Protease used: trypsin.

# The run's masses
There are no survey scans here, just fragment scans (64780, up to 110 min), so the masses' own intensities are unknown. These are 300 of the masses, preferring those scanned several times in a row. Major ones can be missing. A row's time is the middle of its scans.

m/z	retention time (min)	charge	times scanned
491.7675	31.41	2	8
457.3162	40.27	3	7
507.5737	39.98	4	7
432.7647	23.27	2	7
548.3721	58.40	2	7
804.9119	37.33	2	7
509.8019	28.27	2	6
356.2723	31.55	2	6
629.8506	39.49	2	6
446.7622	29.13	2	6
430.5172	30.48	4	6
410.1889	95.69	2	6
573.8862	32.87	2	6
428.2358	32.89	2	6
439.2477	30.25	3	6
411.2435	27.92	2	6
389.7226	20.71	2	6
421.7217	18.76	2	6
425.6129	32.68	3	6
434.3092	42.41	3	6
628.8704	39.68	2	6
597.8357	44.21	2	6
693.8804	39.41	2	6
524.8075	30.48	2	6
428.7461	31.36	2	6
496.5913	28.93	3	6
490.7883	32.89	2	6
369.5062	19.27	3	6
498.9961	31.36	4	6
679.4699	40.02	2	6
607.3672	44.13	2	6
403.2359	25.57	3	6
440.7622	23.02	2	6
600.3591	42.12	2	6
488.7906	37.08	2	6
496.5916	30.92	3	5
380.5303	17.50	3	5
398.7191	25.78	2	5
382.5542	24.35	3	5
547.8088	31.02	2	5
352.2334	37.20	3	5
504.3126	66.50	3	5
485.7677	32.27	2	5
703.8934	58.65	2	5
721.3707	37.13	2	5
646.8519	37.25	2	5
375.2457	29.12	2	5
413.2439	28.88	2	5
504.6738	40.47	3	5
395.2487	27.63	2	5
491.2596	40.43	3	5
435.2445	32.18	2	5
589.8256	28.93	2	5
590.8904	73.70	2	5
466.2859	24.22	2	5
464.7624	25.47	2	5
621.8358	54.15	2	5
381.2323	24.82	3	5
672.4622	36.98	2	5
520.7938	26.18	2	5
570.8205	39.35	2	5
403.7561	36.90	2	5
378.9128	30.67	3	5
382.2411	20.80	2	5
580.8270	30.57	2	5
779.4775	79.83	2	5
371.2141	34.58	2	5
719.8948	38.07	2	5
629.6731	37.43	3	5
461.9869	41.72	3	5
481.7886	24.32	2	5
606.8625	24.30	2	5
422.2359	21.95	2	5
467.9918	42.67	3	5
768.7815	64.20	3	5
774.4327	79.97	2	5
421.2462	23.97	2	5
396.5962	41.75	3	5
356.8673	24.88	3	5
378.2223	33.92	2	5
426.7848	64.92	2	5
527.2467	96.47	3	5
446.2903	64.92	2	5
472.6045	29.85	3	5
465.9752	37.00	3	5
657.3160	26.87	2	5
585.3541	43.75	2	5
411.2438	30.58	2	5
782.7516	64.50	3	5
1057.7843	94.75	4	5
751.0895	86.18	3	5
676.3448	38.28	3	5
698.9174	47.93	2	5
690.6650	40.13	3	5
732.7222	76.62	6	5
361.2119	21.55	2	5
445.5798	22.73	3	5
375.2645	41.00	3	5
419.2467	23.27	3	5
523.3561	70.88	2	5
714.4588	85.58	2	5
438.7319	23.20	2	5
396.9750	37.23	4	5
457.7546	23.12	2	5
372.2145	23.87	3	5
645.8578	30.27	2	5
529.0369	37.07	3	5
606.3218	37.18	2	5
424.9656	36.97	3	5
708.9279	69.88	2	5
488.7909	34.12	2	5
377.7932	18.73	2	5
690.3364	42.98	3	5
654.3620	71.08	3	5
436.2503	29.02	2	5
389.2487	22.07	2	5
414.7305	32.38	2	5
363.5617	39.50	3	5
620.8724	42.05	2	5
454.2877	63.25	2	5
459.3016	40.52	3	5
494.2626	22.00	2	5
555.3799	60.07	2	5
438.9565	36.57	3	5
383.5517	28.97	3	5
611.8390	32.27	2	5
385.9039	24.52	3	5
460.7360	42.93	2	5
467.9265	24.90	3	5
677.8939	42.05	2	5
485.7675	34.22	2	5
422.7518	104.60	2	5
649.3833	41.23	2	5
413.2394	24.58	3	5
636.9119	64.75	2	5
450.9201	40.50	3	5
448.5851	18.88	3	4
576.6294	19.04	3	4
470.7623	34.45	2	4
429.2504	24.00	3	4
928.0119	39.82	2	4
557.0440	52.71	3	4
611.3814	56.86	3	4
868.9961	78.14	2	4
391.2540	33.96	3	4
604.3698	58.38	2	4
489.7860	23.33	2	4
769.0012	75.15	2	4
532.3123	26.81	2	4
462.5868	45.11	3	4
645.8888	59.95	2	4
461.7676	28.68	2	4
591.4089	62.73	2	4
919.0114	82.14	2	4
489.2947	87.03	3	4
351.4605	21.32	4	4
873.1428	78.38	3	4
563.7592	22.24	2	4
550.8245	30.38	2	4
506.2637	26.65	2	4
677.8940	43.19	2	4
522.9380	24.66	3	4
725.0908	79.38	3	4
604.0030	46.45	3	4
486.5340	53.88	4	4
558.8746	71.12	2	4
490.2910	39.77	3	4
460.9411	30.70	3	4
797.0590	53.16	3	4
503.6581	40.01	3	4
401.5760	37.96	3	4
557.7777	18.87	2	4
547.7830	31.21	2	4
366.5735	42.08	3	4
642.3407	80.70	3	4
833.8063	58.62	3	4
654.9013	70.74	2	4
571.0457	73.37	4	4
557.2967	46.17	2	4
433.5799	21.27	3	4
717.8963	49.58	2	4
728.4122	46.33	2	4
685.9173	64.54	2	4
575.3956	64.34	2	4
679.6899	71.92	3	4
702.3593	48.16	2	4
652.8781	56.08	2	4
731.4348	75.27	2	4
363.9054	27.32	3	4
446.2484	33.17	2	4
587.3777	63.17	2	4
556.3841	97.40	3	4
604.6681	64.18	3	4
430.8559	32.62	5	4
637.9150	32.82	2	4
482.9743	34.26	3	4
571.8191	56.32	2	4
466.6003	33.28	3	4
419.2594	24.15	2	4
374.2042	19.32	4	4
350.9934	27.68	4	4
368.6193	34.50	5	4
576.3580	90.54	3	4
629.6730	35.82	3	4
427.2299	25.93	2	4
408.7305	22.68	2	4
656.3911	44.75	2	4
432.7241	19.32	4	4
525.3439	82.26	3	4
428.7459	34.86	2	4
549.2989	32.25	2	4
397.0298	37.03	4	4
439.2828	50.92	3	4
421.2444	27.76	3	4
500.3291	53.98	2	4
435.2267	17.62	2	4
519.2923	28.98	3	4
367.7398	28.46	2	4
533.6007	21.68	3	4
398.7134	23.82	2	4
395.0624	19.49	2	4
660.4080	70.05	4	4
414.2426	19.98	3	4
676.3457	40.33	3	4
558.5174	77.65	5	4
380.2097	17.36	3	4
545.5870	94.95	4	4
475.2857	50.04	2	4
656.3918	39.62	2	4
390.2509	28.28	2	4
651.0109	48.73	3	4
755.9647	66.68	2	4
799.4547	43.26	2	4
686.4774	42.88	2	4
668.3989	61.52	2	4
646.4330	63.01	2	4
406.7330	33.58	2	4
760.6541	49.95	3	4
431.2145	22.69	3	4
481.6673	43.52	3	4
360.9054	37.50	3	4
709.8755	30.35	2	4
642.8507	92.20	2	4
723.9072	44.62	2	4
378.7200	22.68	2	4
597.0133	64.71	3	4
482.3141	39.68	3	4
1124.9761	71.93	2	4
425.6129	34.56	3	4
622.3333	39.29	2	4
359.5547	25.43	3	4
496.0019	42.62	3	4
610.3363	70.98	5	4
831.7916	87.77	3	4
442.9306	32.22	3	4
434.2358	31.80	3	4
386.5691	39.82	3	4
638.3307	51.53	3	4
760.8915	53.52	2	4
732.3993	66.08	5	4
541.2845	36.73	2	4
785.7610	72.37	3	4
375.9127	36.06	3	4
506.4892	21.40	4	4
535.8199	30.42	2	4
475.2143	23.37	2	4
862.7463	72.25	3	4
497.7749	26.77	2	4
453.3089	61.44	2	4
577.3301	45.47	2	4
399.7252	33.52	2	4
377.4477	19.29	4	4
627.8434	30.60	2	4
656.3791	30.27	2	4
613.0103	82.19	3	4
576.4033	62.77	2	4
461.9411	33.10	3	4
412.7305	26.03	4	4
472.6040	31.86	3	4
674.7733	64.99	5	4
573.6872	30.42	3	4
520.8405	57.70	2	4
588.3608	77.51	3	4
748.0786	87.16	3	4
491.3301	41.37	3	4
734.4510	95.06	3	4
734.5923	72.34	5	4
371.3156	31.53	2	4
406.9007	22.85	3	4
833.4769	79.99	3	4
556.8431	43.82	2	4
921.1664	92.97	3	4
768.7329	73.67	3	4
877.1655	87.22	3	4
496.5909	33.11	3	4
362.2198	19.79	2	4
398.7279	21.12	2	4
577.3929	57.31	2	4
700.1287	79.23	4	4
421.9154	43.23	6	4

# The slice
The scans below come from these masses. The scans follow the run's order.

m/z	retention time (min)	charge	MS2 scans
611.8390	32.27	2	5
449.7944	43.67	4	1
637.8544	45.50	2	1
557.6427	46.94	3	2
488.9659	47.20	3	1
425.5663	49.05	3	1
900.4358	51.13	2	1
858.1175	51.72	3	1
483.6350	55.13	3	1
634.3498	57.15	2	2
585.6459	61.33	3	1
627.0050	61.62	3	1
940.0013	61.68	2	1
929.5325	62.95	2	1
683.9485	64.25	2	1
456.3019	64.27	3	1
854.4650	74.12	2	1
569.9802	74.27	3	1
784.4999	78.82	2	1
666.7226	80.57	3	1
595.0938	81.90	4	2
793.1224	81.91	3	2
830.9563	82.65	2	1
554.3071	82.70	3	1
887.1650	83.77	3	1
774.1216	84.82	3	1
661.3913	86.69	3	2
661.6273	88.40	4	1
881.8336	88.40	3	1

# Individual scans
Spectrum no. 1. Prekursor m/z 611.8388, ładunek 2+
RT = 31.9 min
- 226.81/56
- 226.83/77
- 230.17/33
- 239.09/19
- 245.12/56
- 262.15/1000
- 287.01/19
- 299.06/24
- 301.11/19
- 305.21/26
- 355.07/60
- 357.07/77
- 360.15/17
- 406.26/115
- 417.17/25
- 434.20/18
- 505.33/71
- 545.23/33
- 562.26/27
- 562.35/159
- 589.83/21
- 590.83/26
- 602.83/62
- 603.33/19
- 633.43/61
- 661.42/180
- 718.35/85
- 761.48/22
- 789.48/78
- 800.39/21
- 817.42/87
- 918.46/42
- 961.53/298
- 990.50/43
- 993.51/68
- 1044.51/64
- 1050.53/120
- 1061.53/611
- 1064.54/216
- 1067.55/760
Peak identities:
- y2-NH3, 245.12
- y2, 262.15
- int. QGD, 301.11
- tag ion, 305.21
- y3-NH3, 360.15
- b1, 406.26
- y4-NH3, 417.17
- y4, 434.20
- b2, 505.33
- y5-NH3, 545.23
- y5, 562.26
- b3, 562.35
- precursor-H2O^2, 602.83
- precursor-NH3^2, 603.33
- a4, 633.43
- b4, 661.42
- y7, 718.35
- a5, 761.48
- b5, 789.48
- y8-NH3, 800.39
- y8, 817.42
- b7, 961.53
Proposed sequence: [+304.2071]-TVGVQGDSR
ID confidence: 0.99

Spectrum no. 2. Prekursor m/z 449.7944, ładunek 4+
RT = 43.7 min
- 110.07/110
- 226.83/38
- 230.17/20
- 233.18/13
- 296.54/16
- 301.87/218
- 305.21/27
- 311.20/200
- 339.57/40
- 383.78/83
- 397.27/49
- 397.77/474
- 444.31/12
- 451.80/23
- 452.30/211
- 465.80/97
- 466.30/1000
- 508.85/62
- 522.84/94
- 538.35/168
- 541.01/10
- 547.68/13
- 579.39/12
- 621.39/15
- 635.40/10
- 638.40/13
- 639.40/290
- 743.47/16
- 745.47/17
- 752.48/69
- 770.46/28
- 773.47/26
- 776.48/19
Peak identities:
- imm H, 110.07
- tag ion, 305.21
- b3^3, 311.20
- b2^2, 397.77
- b3^2, 466.30
- b4^2, 522.84
- y2, 538.35
- b5^2, 579.39
- y3-H2O, 621.39
- y3, 639.40
- y4, 752.48
Proposed sequence: [+304.2071]-GK[+304.2071]HIITSK[+304.2071]
ID confidence: 0.99

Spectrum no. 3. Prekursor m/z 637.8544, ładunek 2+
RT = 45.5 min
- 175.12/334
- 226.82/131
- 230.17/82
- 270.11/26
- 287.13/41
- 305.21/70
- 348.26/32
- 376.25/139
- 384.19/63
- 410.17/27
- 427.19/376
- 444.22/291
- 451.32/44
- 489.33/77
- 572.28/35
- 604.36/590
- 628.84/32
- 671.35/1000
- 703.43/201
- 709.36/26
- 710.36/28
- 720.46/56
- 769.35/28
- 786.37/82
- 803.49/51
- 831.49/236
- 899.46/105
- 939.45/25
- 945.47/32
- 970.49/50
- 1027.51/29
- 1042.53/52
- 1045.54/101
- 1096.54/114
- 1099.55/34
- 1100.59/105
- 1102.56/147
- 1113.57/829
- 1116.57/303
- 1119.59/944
Peak identities:
- y1, 175.12
- int. PGD, 270.11
- tag ion, 305.21
- a1, 348.26
- b1, 376.25
- y4-NH3, 427.19
- y4, 444.22
- b2, 489.33
- y5, 572.28
- b3, 604.36
- precursor-H2O^2, 628.84
- y6, 671.35
- b4, 703.43
- y7-NH3, 769.35
- y7, 786.37
- a5, 803.49
- b5, 831.49
- y8, 899.46
- b8, 1100.59
Proposed sequence: [+304.2071]-ALDVQPGDR
ID confidence: 0.99

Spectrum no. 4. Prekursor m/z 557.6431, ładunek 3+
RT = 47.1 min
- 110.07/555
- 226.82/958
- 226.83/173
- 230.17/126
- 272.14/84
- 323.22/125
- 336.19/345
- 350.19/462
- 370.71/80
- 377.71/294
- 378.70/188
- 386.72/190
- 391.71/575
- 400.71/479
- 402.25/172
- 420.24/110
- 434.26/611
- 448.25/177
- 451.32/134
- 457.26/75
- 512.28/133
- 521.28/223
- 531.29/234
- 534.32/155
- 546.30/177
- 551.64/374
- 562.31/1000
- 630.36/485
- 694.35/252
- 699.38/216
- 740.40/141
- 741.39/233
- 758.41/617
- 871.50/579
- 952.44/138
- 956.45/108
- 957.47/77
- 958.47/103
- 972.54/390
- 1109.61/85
Peak identities:
- imm H, 110.07
- y2-NH3, 272.14
- b3^2, 350.19
- y6-H2O^2, 370.71
- b4-H2O^2, 391.71
- b4^2, 400.71
- y3, 402.25
- b1, 434.26
- b5-H2O^2, 448.25
- b5^2, 457.26
- b6-H2O^2, 512.28
- b6^2, 521.28
- y4, 531.29
- a2, 534.32
- y9-H2O^2, 546.30
- precursor-H2O^3, 551.64
- b2, 562.31
- y5, 630.36
- b3, 699.38
- y6-H2O, 740.40
- y6-NH3, 741.39
- y6, 758.41
- y7, 871.50
- y8, 972.54
- y9, 1109.61
Proposed sequence: [+304.2071]-EQHTLQVELNR
ID confidence: 0.99

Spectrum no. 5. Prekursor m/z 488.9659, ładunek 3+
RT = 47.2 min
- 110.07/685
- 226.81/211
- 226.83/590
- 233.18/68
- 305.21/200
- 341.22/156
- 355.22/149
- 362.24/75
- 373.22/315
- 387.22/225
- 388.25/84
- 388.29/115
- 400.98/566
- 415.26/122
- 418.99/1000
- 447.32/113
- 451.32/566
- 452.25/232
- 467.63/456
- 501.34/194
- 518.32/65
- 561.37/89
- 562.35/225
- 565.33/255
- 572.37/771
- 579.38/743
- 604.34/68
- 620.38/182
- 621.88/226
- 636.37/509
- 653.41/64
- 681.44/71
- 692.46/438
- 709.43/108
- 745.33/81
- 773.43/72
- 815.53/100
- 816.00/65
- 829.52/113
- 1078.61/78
Peak identities:
- imm H, 110.07
- tag ion, 305.21
- b4^2, 387.22
- y4^2, 415.26
- y1, 451.32
- b1, 452.25
- precursor-CH4SO^3, 467.63
- b2-CH4SO, 501.34
- y2-H2O, 561.37
- y2-NH3, 562.35
- b2, 565.33
- b3-CH4SO, 572.37
- y2, 579.38
- b3, 636.37
- y3, 692.46
- b4-CH4SO, 709.43
- b4, 773.43
- y4, 829.52
Proposed sequence: [+304.2071]-M[+15.9949]IAHLQK[+304.2071]
ID confidence: 0.99

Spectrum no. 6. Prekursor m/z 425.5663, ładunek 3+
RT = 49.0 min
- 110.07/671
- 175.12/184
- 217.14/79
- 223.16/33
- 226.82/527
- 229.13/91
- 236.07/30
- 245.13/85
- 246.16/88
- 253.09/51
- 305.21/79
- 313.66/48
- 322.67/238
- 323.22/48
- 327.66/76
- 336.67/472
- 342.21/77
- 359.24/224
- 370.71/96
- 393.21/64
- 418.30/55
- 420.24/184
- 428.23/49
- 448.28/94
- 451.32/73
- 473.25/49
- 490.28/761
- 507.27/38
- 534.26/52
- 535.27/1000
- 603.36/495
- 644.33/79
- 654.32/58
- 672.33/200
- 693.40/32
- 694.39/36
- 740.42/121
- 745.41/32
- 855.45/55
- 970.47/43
Peak identities:
- imm H, 110.07
- y1, 175.12
- int. LM-CO, 217.14
- y2-NH3, 229.13
- int. LM, 245.13
- y2, 246.16
- int. DH, 253.09
- tag ion, 305.21
- b3-H2O^2, 327.66
- b3^2, 336.67
- y3-NH3, 342.21
- y3, 359.24
- y6^2, 370.71
- b4^2, 393.21
- b1, 420.24
- y7^2, 428.23
- y4-NH3, 473.25
- y4, 490.28
- a2, 507.27
- b2, 535.27
- y5, 603.36
- a3, 644.33
- b3-H2O, 654.32
- b3, 672.33
- y6, 740.42
- y7, 855.45
Proposed sequence: [+304.2071]-N[+0.9840]DHLMLAR
ID confidence: 0.99

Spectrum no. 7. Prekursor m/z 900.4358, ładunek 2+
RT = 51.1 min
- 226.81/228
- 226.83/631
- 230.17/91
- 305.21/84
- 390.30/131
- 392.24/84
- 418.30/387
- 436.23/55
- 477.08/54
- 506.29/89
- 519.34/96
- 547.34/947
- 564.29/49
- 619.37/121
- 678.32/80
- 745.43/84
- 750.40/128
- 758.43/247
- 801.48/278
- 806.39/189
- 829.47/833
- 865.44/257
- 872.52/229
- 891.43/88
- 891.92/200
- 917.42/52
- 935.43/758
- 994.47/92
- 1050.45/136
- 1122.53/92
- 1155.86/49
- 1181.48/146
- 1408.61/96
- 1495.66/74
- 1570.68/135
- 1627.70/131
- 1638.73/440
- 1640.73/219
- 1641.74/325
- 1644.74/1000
Peak identities:
- tag ion, 305.21
- b1, 392.24
- y3, 436.23
- b2, 506.29
- y4, 564.29
- b3, 619.37
- y5, 678.32
- b4, 750.40
- y6, 806.39
- precursor-H2O^2, 891.43
- y7-H2O, 917.42
- y7, 935.43
- b6, 994.47
- y8, 1050.45
- b7, 1122.53
- y9, 1181.48
- y11, 1408.61
Proposed sequence: [+304.2071]-SNLMDEQNQNFR
ID confidence: 0.99

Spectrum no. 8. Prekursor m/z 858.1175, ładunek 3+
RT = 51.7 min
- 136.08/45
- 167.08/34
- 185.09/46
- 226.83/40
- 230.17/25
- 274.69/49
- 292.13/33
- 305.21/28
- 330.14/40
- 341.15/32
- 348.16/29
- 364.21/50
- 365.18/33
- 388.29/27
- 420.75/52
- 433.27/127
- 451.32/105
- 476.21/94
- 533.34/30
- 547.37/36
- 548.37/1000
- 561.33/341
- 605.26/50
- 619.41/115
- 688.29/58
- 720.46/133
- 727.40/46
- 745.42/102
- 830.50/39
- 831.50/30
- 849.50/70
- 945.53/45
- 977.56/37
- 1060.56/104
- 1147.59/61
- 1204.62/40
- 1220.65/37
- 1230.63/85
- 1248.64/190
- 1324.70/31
Peak identities:
- imm Y, 136.08
- int. PS-H2O, 167.08
- int. PS, 185.09
- y2^2, 274.69
- int. YQ, 292.13
- tag ion, 305.21
- int. PSY-H2O, 330.14
- int. PSY, 348.16
- b1, 433.27
- y1, 451.32
- int. PSYQ, 476.21
- a2, 533.34
- y2, 548.37
- b2, 561.33
- int. PSYQE, 605.26
- y3, 619.41
- y4, 720.46
- b4-H2O, 727.40
- b4, 745.42
- y5, 849.50
- b6, 945.53
- y6, 977.56
- b7, 1060.56
- b8, 1147.59
- a9, 1220.65
- b9-H2O, 1230.63
- b9, 1248.64
- y9, 1324.70
Proposed sequence: [+304.2071]-QQPSISDSTPSYQETAPK[+304.2071]
ID confidence: 0.99

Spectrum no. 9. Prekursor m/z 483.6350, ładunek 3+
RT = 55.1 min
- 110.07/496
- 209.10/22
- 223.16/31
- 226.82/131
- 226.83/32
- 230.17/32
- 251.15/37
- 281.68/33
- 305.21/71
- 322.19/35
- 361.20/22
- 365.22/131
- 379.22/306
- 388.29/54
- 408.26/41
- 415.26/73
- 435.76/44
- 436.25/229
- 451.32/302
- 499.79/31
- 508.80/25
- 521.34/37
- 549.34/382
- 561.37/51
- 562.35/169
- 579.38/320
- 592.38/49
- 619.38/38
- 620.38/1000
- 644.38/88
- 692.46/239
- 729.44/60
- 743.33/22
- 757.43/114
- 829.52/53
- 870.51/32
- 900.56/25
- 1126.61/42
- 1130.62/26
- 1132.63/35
Relative to scan 5, the neutral mass is about 15.99 Da lighter. The peaks in common include that scan's y1, y2, y3, y4 and y4^2. Shifted by that mass, divided by the ion's charge: that scan's b1 to 436.25, b2 to 549.34, b3 to 620.38, b4 to 757.43, b4^2 to 379.22.
Peak identities:
- imm H, 110.07
- int. AH, 209.10
- int. HL-CO, 223.16
- int. HL, 251.15
- y2-NH3^2, 281.68
- tag ion, 305.21
- int. IAH, 322.19
- b4^2, 379.22
- a1, 408.26
- y4^2, 415.26
- b5^2, 435.76
- b1, 436.25
- y1, 451.32
- b6^2, 499.79
- a2, 521.34
- b2, 549.34
- y2-H2O, 561.37
- y2-NH3, 562.35
- y2, 579.38
- a3, 592.38
- b3, 620.38
- y3, 692.46
- a4, 729.44
- b4, 757.43
- y4, 829.52
- b5, 870.51
- y5, 900.56
Proposed sequence: [+304.2071]-MIAHLQK[+304.2071]
ID confidence: 0.99

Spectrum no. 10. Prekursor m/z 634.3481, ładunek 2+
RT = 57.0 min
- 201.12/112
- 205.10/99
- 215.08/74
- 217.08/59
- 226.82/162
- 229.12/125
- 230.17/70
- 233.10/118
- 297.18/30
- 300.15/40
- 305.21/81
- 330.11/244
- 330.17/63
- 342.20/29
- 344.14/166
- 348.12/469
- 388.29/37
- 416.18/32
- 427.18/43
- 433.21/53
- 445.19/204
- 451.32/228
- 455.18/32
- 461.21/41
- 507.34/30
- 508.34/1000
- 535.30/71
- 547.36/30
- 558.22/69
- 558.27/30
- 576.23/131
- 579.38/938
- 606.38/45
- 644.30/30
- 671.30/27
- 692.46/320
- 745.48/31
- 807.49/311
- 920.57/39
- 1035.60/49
Peak identities:
- int. DL-CO, 201.12
- a2, 205.10
- b2-H2O, 215.08
- int. TD, 217.08
- int. DL, 229.12
- b2, 233.10
- int. DLA, 300.15
- tag ion, 305.21
- b3-H2O, 330.11
- int. TDL, 330.17
- int. LDL, 342.20
- int. DLD, 344.14
- b3, 348.12
- a4, 433.21
- int. TDLD, 445.19
- y1, 451.32
- b4, 461.21
- y2, 508.34
- b5-H2O, 558.22
- b5, 576.23
- y3, 579.38
- b6-H2O, 671.30
- y4, 692.46
- y5, 807.49
- y6, 920.57
- y7, 1035.60
Proposed sequence: MTDLDLAGK[+304.2071]
ID confidence: 0.99

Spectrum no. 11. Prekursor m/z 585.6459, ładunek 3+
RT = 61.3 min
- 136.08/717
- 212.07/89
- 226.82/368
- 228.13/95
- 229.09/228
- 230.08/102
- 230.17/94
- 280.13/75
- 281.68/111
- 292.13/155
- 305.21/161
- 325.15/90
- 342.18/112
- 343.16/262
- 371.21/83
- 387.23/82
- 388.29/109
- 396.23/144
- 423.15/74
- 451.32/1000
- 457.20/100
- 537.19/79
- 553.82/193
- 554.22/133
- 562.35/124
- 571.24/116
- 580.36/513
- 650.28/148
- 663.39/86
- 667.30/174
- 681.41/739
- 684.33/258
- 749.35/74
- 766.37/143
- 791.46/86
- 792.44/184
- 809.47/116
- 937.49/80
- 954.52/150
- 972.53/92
Peak identities:
- imm Y, 136.08
- b2-NH3, 212.07
- int. NL, 228.13
- b2, 229.09
- int. DN, 230.08
- y2-H2O^2, 281.68
- int. YQ, 292.13
- tag ion, 305.21
- b3-NH3, 325.15
- b3, 342.18
- int. NLD, 343.16
- y4-H2O^2, 396.23
- y1, 451.32
- b4, 457.20
- b5-NH3, 554.22
- y2-H2O, 562.35
- b5, 571.24
- y2, 580.36
- y3-H2O, 663.39
- b6-NH3, 667.30
- y3, 681.41
- b6, 684.33
- b7-NH3, 766.37
- y4-H2O, 791.46
- y4-NH3, 792.44
- y4, 809.47
- y5-H2O, 954.52
- y5, 972.53
Proposed sequence: NNLDNLVYQTEK[+304.2071]
ID confidence: 0.99

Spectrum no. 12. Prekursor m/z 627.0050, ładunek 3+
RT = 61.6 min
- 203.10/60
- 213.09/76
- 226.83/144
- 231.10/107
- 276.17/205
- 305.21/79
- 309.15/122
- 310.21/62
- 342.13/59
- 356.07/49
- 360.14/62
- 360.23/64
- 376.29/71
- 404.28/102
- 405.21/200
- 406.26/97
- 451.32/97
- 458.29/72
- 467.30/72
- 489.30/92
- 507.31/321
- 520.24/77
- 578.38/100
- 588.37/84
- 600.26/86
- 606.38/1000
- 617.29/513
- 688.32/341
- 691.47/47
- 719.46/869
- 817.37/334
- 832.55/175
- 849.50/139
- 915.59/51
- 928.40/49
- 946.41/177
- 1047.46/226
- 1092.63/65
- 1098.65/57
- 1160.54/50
Peak identities:
- int. TE-CO, 203.10
- int. PD, 213.09
- int. TE, 231.10
- y2, 276.17
- tag ion, 305.21
- y5^2, 309.15
- int. PDE, 342.13
- int. TEE, 360.14
- y3, 405.21
- b1, 406.26
- b2-H2O, 489.30
- b2, 507.31
- y4, 520.24
- a3, 578.38
- b3-H2O, 588.37
- y5-NH3, 600.26
- b3, 606.38
- y5, 617.29
- y6, 688.32
- a4, 691.47
- b4, 719.46
- y7, 817.37
- b5, 832.55
- b6-H2O, 915.59
- y8-H2O, 928.40
- y8, 946.41
- y9, 1047.46
- y10, 1160.54
Proposed sequence: [+304.2071]-TTVLLTEEAPDETR
ID confidence: 0.99

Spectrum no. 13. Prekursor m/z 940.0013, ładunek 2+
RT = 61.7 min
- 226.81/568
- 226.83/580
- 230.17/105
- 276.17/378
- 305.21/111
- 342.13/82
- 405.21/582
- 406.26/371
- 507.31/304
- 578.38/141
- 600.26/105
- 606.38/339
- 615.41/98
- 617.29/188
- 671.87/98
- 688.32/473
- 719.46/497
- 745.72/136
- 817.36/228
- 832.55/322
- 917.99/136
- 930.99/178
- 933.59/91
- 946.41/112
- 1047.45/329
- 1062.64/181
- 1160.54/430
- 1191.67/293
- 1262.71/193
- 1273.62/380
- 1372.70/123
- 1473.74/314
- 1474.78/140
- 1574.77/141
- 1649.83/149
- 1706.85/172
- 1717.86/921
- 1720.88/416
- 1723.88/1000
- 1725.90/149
The same neutral mass as scan 12, in a different charge state and at about the same time. Shared peaks include that scan's y2, y3, y5, y6, y7, y8, y9 and y10.
Peak identities:
- y2, 276.17
- tag ion, 305.21
- int. PDE, 342.13
- y3, 405.21
- b1, 406.26
- b2, 507.31
- a3, 578.38
- y5-NH3, 600.26
- b3, 606.38
- y5, 617.29
- y6, 688.32
- b4, 719.46
- y7, 817.36
- b5, 832.55
- precursor-H2O^2, 930.99
- b6, 933.59
- y8, 946.41
- y9, 1047.45
- b7, 1062.64
- y10, 1160.54
- b8, 1191.67
- b9, 1262.71
- y11, 1273.62
- y12, 1372.70
- y13, 1473.74
Proposed sequence: [+304.2071]-TTVLLTEEAPDETR
ID confidence: 0.99

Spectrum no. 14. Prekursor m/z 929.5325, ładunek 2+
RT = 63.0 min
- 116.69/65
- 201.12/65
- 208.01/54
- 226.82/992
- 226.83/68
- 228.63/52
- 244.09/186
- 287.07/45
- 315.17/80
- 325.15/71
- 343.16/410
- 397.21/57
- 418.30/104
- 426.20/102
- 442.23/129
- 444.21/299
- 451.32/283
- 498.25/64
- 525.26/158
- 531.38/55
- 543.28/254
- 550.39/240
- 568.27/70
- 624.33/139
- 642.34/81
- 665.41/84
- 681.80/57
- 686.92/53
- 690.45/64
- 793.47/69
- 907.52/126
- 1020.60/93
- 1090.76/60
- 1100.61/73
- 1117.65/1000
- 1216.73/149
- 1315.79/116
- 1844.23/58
Peak identities:
- b2, 201.12
- int. NE, 244.09
- b3, 315.17
- int. VNE, 343.16
- b4-H2O, 426.20
- int. VNEV, 442.23
- b4, 444.21
- y1, 451.32
- b5-H2O, 525.26
- b5, 543.28
- y2, 550.39
- int. PINQD, 568.27
- b6-H2O, 624.33
- b6, 642.34
- y3, 665.41
- y4, 793.47
- y5, 907.52
- y6, 1020.60
- y7-NH3, 1100.61
- y7, 1117.65
- y8, 1216.73
- y9, 1315.79
Proposed sequence: TVNEVVVPINQDVK[+304.2071]
ID confidence: 0.99

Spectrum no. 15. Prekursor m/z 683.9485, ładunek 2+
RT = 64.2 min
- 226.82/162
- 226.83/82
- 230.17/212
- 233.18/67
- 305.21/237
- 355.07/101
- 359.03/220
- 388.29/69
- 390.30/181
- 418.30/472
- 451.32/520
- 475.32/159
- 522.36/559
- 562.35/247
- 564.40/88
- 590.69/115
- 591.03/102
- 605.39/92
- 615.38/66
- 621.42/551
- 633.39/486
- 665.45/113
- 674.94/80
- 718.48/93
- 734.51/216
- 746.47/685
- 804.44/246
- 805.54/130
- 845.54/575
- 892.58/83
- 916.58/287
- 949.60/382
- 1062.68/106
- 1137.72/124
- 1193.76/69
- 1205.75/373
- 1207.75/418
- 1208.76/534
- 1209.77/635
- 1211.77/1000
Peak identities:
- tag ion, 305.21
- a1, 390.30
- b1, 418.30
- y1, 451.32
- b2, 475.32
- y2, 522.36
- b3, 562.35
- a4, 605.39
- b4-H2O, 615.38
- y3, 621.42
- b4, 633.39
- precursor-H2O^2, 674.94
- a5, 718.48
- y4, 734.51
- b5, 746.47
- y5, 805.54
- b6, 845.54
- y6, 892.58
- b7, 916.58
- y7, 949.60
Proposed sequence: [+304.2071]-LGSAIVAK[+304.2071]
ID confidence: 0.99

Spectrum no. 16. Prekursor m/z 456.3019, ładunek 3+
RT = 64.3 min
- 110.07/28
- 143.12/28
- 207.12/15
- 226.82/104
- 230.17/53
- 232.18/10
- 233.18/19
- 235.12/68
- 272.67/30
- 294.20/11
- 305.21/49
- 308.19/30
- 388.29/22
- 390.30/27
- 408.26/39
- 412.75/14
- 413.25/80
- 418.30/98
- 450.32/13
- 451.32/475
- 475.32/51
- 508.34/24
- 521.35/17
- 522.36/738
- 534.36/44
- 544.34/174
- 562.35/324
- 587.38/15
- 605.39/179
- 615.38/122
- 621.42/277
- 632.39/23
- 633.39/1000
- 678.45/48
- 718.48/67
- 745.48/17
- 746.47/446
Same neutral mass as scan 15, at another charge and at about the same time. The peaks in common include that scan's b1, b2, b3, b4, b5, y1, y2 and y3.
Peak identities:
- tag ion, 305.21
- a1, 390.30
- b1, 418.30
- y1, 451.32
- b2, 475.32
- y2, 522.36
- a3, 534.36
- b3-H2O, 544.34
- b3, 562.35
- a4, 605.39
- b4-H2O, 615.38
- y3, 621.42
- b4, 633.39
- a5, 718.48
- b5, 746.47
Proposed sequence: [+304.2071]-LGSAIVAK[+304.2071]
ID confidence: 0.99

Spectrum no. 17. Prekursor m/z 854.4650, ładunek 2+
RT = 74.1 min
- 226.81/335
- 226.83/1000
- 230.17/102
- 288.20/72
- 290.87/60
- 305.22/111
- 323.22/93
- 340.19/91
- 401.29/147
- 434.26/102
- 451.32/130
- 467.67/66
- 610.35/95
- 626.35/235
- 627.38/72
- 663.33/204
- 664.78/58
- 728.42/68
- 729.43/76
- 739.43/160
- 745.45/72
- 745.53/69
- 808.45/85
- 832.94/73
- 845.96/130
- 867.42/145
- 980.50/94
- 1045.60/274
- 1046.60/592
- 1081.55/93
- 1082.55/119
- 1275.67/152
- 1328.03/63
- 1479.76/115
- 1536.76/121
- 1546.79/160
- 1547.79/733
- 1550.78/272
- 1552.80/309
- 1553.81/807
Peak identities:
- y2, 288.20
- tag ion, 305.22
- y3, 401.29
- b1, 434.26
- y5-NH3, 610.35
- y5, 627.38
- b3, 663.33
- y6, 728.42
- precursor-NH3^2, 845.96
- b5, 867.42
- b6, 980.50
- y9, 1045.60
- b7, 1081.55
- b7 isotope, 1082.55
Proposed sequence: [+304.2071]-ENN[+0.9840]GFITPEIIR
ID confidence: 0.95

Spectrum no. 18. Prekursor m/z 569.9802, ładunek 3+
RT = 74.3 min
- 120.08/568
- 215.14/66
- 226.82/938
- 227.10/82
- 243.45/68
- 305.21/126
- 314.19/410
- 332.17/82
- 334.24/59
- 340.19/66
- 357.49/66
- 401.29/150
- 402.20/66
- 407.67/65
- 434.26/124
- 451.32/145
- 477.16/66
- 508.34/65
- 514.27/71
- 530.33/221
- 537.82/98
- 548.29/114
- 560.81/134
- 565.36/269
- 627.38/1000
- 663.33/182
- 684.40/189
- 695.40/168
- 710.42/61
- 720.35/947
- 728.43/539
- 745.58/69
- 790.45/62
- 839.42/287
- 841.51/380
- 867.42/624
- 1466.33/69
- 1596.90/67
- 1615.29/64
The same neutral mass as scan 17, in a different charge state and at about the same time. The peaks in common include scan 17's b1, b3, b5, y3, y5 and y6.
Peak identities:
- imm F, 120.08
- int. IT, 215.14
- int. PE, 227.10
- tag ion, 305.21
- y5^2, 314.19
- int. PEI, 340.19
- y3, 401.29
- b1, 434.26
- y4, 530.33
- b2, 548.29
- y5, 627.38
- b3, 663.33
- y6-H2O, 710.42
- b4, 720.35
- y6, 728.43
- a5, 839.42
- y7, 841.51
- b5, 867.42
Proposed sequence: [+304.2071]-ENN[+0.9840]GFITPEIIR
ID confidence: 0.95

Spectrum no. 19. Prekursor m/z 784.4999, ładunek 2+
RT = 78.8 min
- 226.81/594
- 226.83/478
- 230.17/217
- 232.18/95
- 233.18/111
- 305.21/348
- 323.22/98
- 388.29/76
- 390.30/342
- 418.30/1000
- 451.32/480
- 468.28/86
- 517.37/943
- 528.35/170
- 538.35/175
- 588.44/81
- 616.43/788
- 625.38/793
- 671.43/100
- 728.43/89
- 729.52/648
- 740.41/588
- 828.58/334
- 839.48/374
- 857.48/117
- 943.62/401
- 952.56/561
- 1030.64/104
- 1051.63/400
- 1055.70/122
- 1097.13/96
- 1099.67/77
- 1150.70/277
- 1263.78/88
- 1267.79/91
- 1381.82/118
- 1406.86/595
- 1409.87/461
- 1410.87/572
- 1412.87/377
Peak identities:
- tag ion, 305.21
- a1, 390.30
- b1, 418.30
- y1, 451.32
- b2, 517.37
- y2, 538.35
- a3, 588.44
- b3, 616.43
- y3, 625.38
- b4, 729.52
- y4, 740.41
- b5, 828.58
- y5, 839.48
- b6, 943.62
- y6, 952.56
- b7, 1030.64
- y7, 1051.63
- b8-H2O, 1099.67
- y8, 1150.70
Proposed sequence: [+304.2071]-LVVLVDSSK[+304.2071]
ID confidence: 0.99
Probably mixed in: [+304.2071]-YIFELNPDHVLVK[+304.2071]R, charge 3, m/z 784.46; its peaks: b3 728.43, b4 857.48, y6 1055.70, y9 1381.82

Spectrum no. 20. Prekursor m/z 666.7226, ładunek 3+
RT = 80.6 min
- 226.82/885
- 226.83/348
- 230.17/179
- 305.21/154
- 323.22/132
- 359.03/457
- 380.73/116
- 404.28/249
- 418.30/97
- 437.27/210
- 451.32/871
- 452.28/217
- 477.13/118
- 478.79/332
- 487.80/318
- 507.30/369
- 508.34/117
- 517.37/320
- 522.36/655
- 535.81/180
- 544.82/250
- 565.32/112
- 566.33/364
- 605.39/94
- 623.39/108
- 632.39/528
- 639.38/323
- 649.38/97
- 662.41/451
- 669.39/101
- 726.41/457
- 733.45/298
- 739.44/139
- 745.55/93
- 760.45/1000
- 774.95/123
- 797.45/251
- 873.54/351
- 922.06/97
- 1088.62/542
Peak identities:
- tag ion, 305.21
- b1, 404.28
- y1, 451.32
- b2, 517.37
- y2, 522.36
- y3-CH4SO, 605.39
- b3, 632.39
- y4-CH4SO, 662.41
- y3, 669.39
- y4, 726.41
- y5-CH4SO, 733.45
- b4, 760.45
- y5, 797.45
- b5, 873.54
- b8, 1088.62
Proposed sequence: [+304.2071]-VIN[+0.9840]QLTGGLAGM[+15.9949]AK[+304.2071]
ID confidence: 0.98

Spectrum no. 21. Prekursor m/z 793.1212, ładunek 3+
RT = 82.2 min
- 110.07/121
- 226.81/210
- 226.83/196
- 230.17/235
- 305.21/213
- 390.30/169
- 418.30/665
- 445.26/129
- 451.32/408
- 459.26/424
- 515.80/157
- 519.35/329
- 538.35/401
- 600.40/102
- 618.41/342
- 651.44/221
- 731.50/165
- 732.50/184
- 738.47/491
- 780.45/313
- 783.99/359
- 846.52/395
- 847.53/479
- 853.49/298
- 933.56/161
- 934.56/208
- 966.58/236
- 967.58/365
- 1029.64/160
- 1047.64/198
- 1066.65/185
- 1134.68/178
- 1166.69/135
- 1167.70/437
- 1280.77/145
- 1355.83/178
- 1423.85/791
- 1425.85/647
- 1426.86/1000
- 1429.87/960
Peak identities:
- imm H, 110.07
- tag ion, 305.21
- y1, 451.32
- b6^2, 459.26
- b7^2, 515.80
- y3, 651.44
- b5, 780.45
Proposed sequence: [+304.2071]-TVAGFHLVGPWEQTVK[+304.2071]
ID confidence: 0.90
Probably mixed in: [+304.2071]-LTVLDSLSK[+304.2071], charge 2, m/z 792.50; its peaks: b2 519.35, y2 538.35, b3 618.41, b4 731.50, y4 738.47, b5 846.52, y5 853.49, b6 933.56, y6 966.58, y8 1166.69

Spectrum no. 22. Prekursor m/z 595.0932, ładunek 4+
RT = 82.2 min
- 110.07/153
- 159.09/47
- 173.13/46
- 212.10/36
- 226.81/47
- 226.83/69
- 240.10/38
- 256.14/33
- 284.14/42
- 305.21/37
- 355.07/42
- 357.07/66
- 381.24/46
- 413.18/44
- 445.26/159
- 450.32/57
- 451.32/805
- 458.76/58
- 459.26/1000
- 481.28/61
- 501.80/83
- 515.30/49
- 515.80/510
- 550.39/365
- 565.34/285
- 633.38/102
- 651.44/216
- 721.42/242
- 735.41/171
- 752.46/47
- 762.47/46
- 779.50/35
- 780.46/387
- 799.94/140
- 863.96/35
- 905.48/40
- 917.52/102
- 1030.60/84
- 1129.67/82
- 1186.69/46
The same neutral mass as scan 21, at another charge and at about the same time. The peaks in common include scan 21's b5, b6^2, b7^2, y1 and y3.
Peak identities:
- imm H, 110.07
- imm W, 159.09
- int. PW-CO, 256.14
- int. PW, 284.14
- tag ion, 305.21
- y4-H2O^2, 381.24
- int. PWE, 413.18
- y1, 451.32
- b6^2, 459.26
- b7^2, 515.80
- y2, 550.39
- b8^2, 565.34
- b4, 633.38
- y3, 651.44
- b11^2, 735.41
- a5, 752.46
- y4-NH3, 762.47
- b5, 780.46
- b12^2, 799.94
- b13^2, 863.96
- b14-H2O^2, 905.48
- b6, 917.52
- b7, 1030.60
- b8, 1129.67
- b9, 1186.69
Proposed sequence: [+304.2071]-TVAGFHLVGPWEQTVK[+304.2071]
ID confidence: 0.99

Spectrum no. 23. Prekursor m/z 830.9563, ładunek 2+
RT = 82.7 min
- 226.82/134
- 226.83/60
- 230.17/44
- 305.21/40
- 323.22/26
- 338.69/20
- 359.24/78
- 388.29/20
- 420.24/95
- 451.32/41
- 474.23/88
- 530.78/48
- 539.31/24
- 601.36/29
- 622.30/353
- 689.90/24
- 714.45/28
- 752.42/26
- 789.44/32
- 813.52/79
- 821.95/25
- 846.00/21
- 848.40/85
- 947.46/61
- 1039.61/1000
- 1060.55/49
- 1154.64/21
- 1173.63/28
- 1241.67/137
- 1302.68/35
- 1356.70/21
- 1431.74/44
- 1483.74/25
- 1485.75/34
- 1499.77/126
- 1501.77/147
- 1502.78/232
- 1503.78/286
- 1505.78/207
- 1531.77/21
Peak identities:
- tag ion, 305.21
- y3, 359.24
- b1, 420.24
- y5, 601.36
- b3, 622.30
- y6, 714.45
- y7, 813.52
- precursor-H2O^2, 821.95
- b5, 848.40
- b6, 947.46
- y9, 1039.61
- b7, 1060.55
- y10, 1154.64
- b8, 1173.63
- y11, 1241.67
- b9, 1302.68
Proposed sequence: [+304.2071]-DSDPEVLLEAIR
ID confidence: 0.99

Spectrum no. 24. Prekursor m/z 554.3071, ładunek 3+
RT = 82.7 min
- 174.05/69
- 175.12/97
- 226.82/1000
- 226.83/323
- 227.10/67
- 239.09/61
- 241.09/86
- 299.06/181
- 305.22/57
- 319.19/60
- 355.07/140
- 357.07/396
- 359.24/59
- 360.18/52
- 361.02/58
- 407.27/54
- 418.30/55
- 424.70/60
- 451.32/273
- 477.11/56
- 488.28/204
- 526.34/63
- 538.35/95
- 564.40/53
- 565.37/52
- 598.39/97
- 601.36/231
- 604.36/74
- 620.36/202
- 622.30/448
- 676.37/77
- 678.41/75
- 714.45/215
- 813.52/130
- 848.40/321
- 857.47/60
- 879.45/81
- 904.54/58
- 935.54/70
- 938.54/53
Same neutral mass as scan 23, in a different charge state and at about the same time. Recurring here: that scan's b3, b5, y3, y5, y6 and y7.
Peak identities:
- y1, 175.12
- tag ion, 305.22
- y3, 359.24
- y7^2, 407.27
- y4, 488.28
- y5, 601.36
- b3, 622.30
- y6, 714.45
- y7, 813.52
- b5, 848.40
Proposed sequence: [+304.2071]-DSDPEVLLEAIR
ID confidence: 0.99

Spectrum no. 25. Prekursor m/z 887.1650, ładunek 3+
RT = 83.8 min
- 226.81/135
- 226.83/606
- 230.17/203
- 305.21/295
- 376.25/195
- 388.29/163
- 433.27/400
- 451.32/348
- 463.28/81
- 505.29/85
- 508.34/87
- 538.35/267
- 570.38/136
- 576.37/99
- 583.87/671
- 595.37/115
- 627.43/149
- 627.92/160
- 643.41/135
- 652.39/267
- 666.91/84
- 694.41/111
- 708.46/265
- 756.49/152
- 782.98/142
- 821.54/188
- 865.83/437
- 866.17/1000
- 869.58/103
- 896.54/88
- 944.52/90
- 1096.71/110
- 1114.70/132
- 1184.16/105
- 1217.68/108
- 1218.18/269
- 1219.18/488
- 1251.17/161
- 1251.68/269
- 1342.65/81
Peak identities:
- tag ion, 305.21
- b1, 376.25
- y1, 451.32
- b2, 505.29
- y2, 538.35
- y6^2, 627.43
- y6^2 isotope, 627.92
- y4, 708.46
- y5, 821.54
- precursor-CH4SO^3, 865.83
- precursor-CH4SO^3 isotope, 866.17
- y10^2, 896.54
- b9-CH4SO, 1342.65
Proposed sequence: [+304.2071]-AEM[+15.9949]SEYLFDK[+304.2071]LGLSK[+304.2071]
ID confidence: 0.99
Probably mixed in: [+304.2071]-QPLILINPEIVK[+304.2071]GEGK[+304.2071], charge 3, m/z 887.55; its peaks: y2 508.34, b3 643.41, y4 694.41, b4 756.49, b5 869.58

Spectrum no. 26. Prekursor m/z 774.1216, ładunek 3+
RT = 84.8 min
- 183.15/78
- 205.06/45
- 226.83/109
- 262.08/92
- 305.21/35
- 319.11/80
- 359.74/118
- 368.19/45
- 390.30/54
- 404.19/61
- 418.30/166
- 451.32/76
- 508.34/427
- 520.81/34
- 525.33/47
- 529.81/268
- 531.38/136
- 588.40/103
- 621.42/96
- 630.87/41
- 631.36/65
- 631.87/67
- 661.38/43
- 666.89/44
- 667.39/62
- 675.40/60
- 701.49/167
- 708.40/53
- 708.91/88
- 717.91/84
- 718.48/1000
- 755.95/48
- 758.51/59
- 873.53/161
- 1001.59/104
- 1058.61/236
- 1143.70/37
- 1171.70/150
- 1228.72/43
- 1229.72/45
Peak identities:
- int. GM[+15.9949], 205.06
- int. GGM[+15.9949], 262.08
- tag ion, 305.21
- int. GGM[+15.9949]G, 319.11
- y4^2, 359.74
- a1, 390.30
- b1, 418.30
- y1, 451.32
- y2, 508.34
- b2, 531.38
- b3, 588.40
- y3, 621.42
- y10^2, 631.87
- b4, 701.49
- y4, 718.48
- b5, 758.51
- b6, 873.53
- b7, 1001.59
- b8, 1058.61
- a9, 1143.70
- b9, 1171.70
- b10, 1228.72
- b10 isotope, 1229.72
Proposed sequence: [+304.2071]-ILGLGDQGIGGM[+15.9949]GIPIGK[+304.2071]
ID confidence: 0.99

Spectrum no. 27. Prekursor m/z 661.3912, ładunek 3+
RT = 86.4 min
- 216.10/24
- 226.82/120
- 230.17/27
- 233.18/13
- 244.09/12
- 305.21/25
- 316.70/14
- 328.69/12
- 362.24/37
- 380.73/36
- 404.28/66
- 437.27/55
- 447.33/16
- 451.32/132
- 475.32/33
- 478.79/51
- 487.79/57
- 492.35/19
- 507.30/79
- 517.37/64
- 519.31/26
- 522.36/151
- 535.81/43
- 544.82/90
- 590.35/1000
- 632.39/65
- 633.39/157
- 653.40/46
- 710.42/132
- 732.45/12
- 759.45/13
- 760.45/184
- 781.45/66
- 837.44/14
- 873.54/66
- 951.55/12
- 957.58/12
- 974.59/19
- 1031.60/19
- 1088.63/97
Against scan 20, the neutral mass is about 15.99 Da lighter. Recurring here: that scan's b1, b2, b3, b4, b5, b8, y1 and y2. Shifted by that mass: scan 20's y3 to 653.40, y4 to 710.42, y5 to 781.45.
Peak identities:
- int. TGG, 216.10
- tag ion, 305.21
- b1, 404.28
- y1, 451.32
- b2, 517.37
- y2, 522.36
- b3, 632.39
- y3, 653.40
- y4, 710.42
- a4, 732.45
- b4, 760.45
- y5, 781.45
- b5, 873.54
- b6, 974.59
- b7, 1031.60
- b8, 1088.63
Proposed sequence: [+304.2071]-VIN[+0.9840]QLTGGLAGMAK[+304.2071]
ID confidence: 0.98

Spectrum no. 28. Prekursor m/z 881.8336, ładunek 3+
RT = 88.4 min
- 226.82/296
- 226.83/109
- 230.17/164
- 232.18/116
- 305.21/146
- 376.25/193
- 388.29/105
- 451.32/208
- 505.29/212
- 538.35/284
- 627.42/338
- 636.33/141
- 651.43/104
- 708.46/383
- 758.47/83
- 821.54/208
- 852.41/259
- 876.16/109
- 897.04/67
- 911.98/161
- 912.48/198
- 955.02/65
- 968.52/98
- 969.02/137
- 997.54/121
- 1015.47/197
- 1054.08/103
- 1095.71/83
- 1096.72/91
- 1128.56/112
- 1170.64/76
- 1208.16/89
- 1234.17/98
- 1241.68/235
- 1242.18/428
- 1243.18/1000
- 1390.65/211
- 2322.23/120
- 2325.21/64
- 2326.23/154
Compared with scan 25, this peptide measures about 15.99 Da lighter. Recurring here: that scan's b1, b2, y1, y2, y4, y5 and y6^2.
Peak identities:
- tag ion, 305.21
- b1, 376.25
- y1, 451.32
- b2, 505.29
- y2, 538.35
- y6^2, 627.42
- b3, 636.33
- y3, 651.43
- y4, 708.46
- y8^2, 758.47
- y5, 821.54
- b5, 852.41
- precursor-NH3^3, 876.16
- b10^2, 911.98
- b10^2 isotope, 912.48
- b11^2, 968.52
- b11^2 isotope, 969.02
- b6, 1015.47
- b7, 1128.56
- b9, 1390.65
Proposed sequence: [+304.2071]-AEMSEYLFDK[+304.2071]LGLSK[+304.2071]
ID confidence: 0.99

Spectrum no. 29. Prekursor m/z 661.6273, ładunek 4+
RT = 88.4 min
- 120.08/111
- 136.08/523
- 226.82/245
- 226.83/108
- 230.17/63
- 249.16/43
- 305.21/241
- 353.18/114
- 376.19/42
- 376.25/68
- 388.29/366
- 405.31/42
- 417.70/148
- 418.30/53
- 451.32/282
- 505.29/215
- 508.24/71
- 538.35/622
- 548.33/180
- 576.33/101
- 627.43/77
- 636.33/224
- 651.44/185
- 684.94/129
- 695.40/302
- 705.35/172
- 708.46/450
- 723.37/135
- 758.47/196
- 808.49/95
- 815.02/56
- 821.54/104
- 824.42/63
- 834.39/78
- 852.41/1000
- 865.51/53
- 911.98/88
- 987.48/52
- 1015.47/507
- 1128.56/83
Same neutral mass as scan 28, at another charge and at about the same time. The peaks in common include that scan's b10^2, y1, y2, y3, y4, y5, y6^2 and y8^2.
Peak identities:
- imm F, 120.08
- imm Y, 136.08
- tag ion, 305.21
- int. LFD, 376.19
- b1, 376.25
- y1, 451.32
- b2, 505.29
- y2, 538.35
- int. DK[+304.2071], 548.33
- y6^2, 627.43
- b3, 636.33
- y3, 651.44
- y7^2, 684.94
- int. FDK[+304.2071], 695.40
- b4-H2O, 705.35
- y4, 708.46
- b4, 723.37
- y8^2, 758.47
- int. LFDK[+304.2071], 808.49
- y9^2, 815.02
- y5, 821.54
- a5, 824.42
- b5-H2O, 834.39
- b5, 852.41
- b10^2, 911.98
- a6, 987.48
- b6, 1015.47
- b7, 1128.56
Proposed sequence: [+304.2071]-AEMSEYLFDK[+304.2071]LGLSK[+304.2071]
ID confidence: 0.99

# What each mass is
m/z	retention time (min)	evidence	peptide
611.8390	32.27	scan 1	[+304.2071]-TVGVQGDSR
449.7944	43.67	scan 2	[+304.2071]-GK[+304.2071]HIITSK[+304.2071]
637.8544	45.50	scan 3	[+304.2071]-ALDVQPGDR
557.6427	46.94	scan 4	[+304.2071]-EQHTLQVELNR
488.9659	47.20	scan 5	[+304.2071]-M[+15.9949]IAHLQK[+304.2071]
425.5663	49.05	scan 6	[+304.2071]-N[+0.9840]DHLMLAR
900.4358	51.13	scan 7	[+304.2071]-SNLMDEQNQNFR
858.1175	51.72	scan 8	[+304.2071]-QQPSISDSTPSYQETAPK[+304.2071]
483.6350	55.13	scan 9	[+304.2071]-MIAHLQK[+304.2071]
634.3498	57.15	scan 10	MTDLDLAGK[+304.2071]
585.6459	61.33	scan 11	NNLDNLVYQTEK[+304.2071]
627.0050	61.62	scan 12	[+304.2071]-TTVLLTEEAPDETR
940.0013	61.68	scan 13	[+304.2071]-TTVLLTEEAPDETR
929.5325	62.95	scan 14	TVNEVVVPINQDVK[+304.2071]
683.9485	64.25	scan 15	[+304.2071]-LGSAIVAK[+304.2071]
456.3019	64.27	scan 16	[+304.2071]-LGSAIVAK[+304.2071]
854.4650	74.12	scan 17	[+304.2071]-ENN[+0.9840]GFITPEIIR
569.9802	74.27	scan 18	[+304.2071]-ENN[+0.9840]GFITPEIIR
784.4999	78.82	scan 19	[+304.2071]-LVVLVDSSK[+304.2071]
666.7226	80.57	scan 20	[+304.2071]-VIN[+0.9840]QLTGGLAGM[+15.9949]AK[+304.2071]
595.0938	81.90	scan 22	[+304.2071]-TVAGFHLVGPWEQTVK[+304.2071]
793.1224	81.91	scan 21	[+304.2071]-TVAGFHLVGPWEQTVK[+304.2071]
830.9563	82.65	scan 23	[+304.2071]-DSDPEVLLEAIR
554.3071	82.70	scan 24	[+304.2071]-DSDPEVLLEAIR
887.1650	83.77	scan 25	[+304.2071]-AEM[+15.9949]SEYLFDK[+304.2071]LGLSK[+304.2071]
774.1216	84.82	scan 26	[+304.2071]-ILGLGDQGIGGM[+15.9949]GIPIGK[+304.2071]
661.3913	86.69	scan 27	[+304.2071]-VIN[+0.9840]QLTGGLAGMAK[+304.2071]
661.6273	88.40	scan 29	[+304.2071]-AEMSEYLFDK[+304.2071]LGLSK[+304.2071]
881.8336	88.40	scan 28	[+304.2071]-AEMSEYLFDK[+304.2071]LGLSK[+304.2071]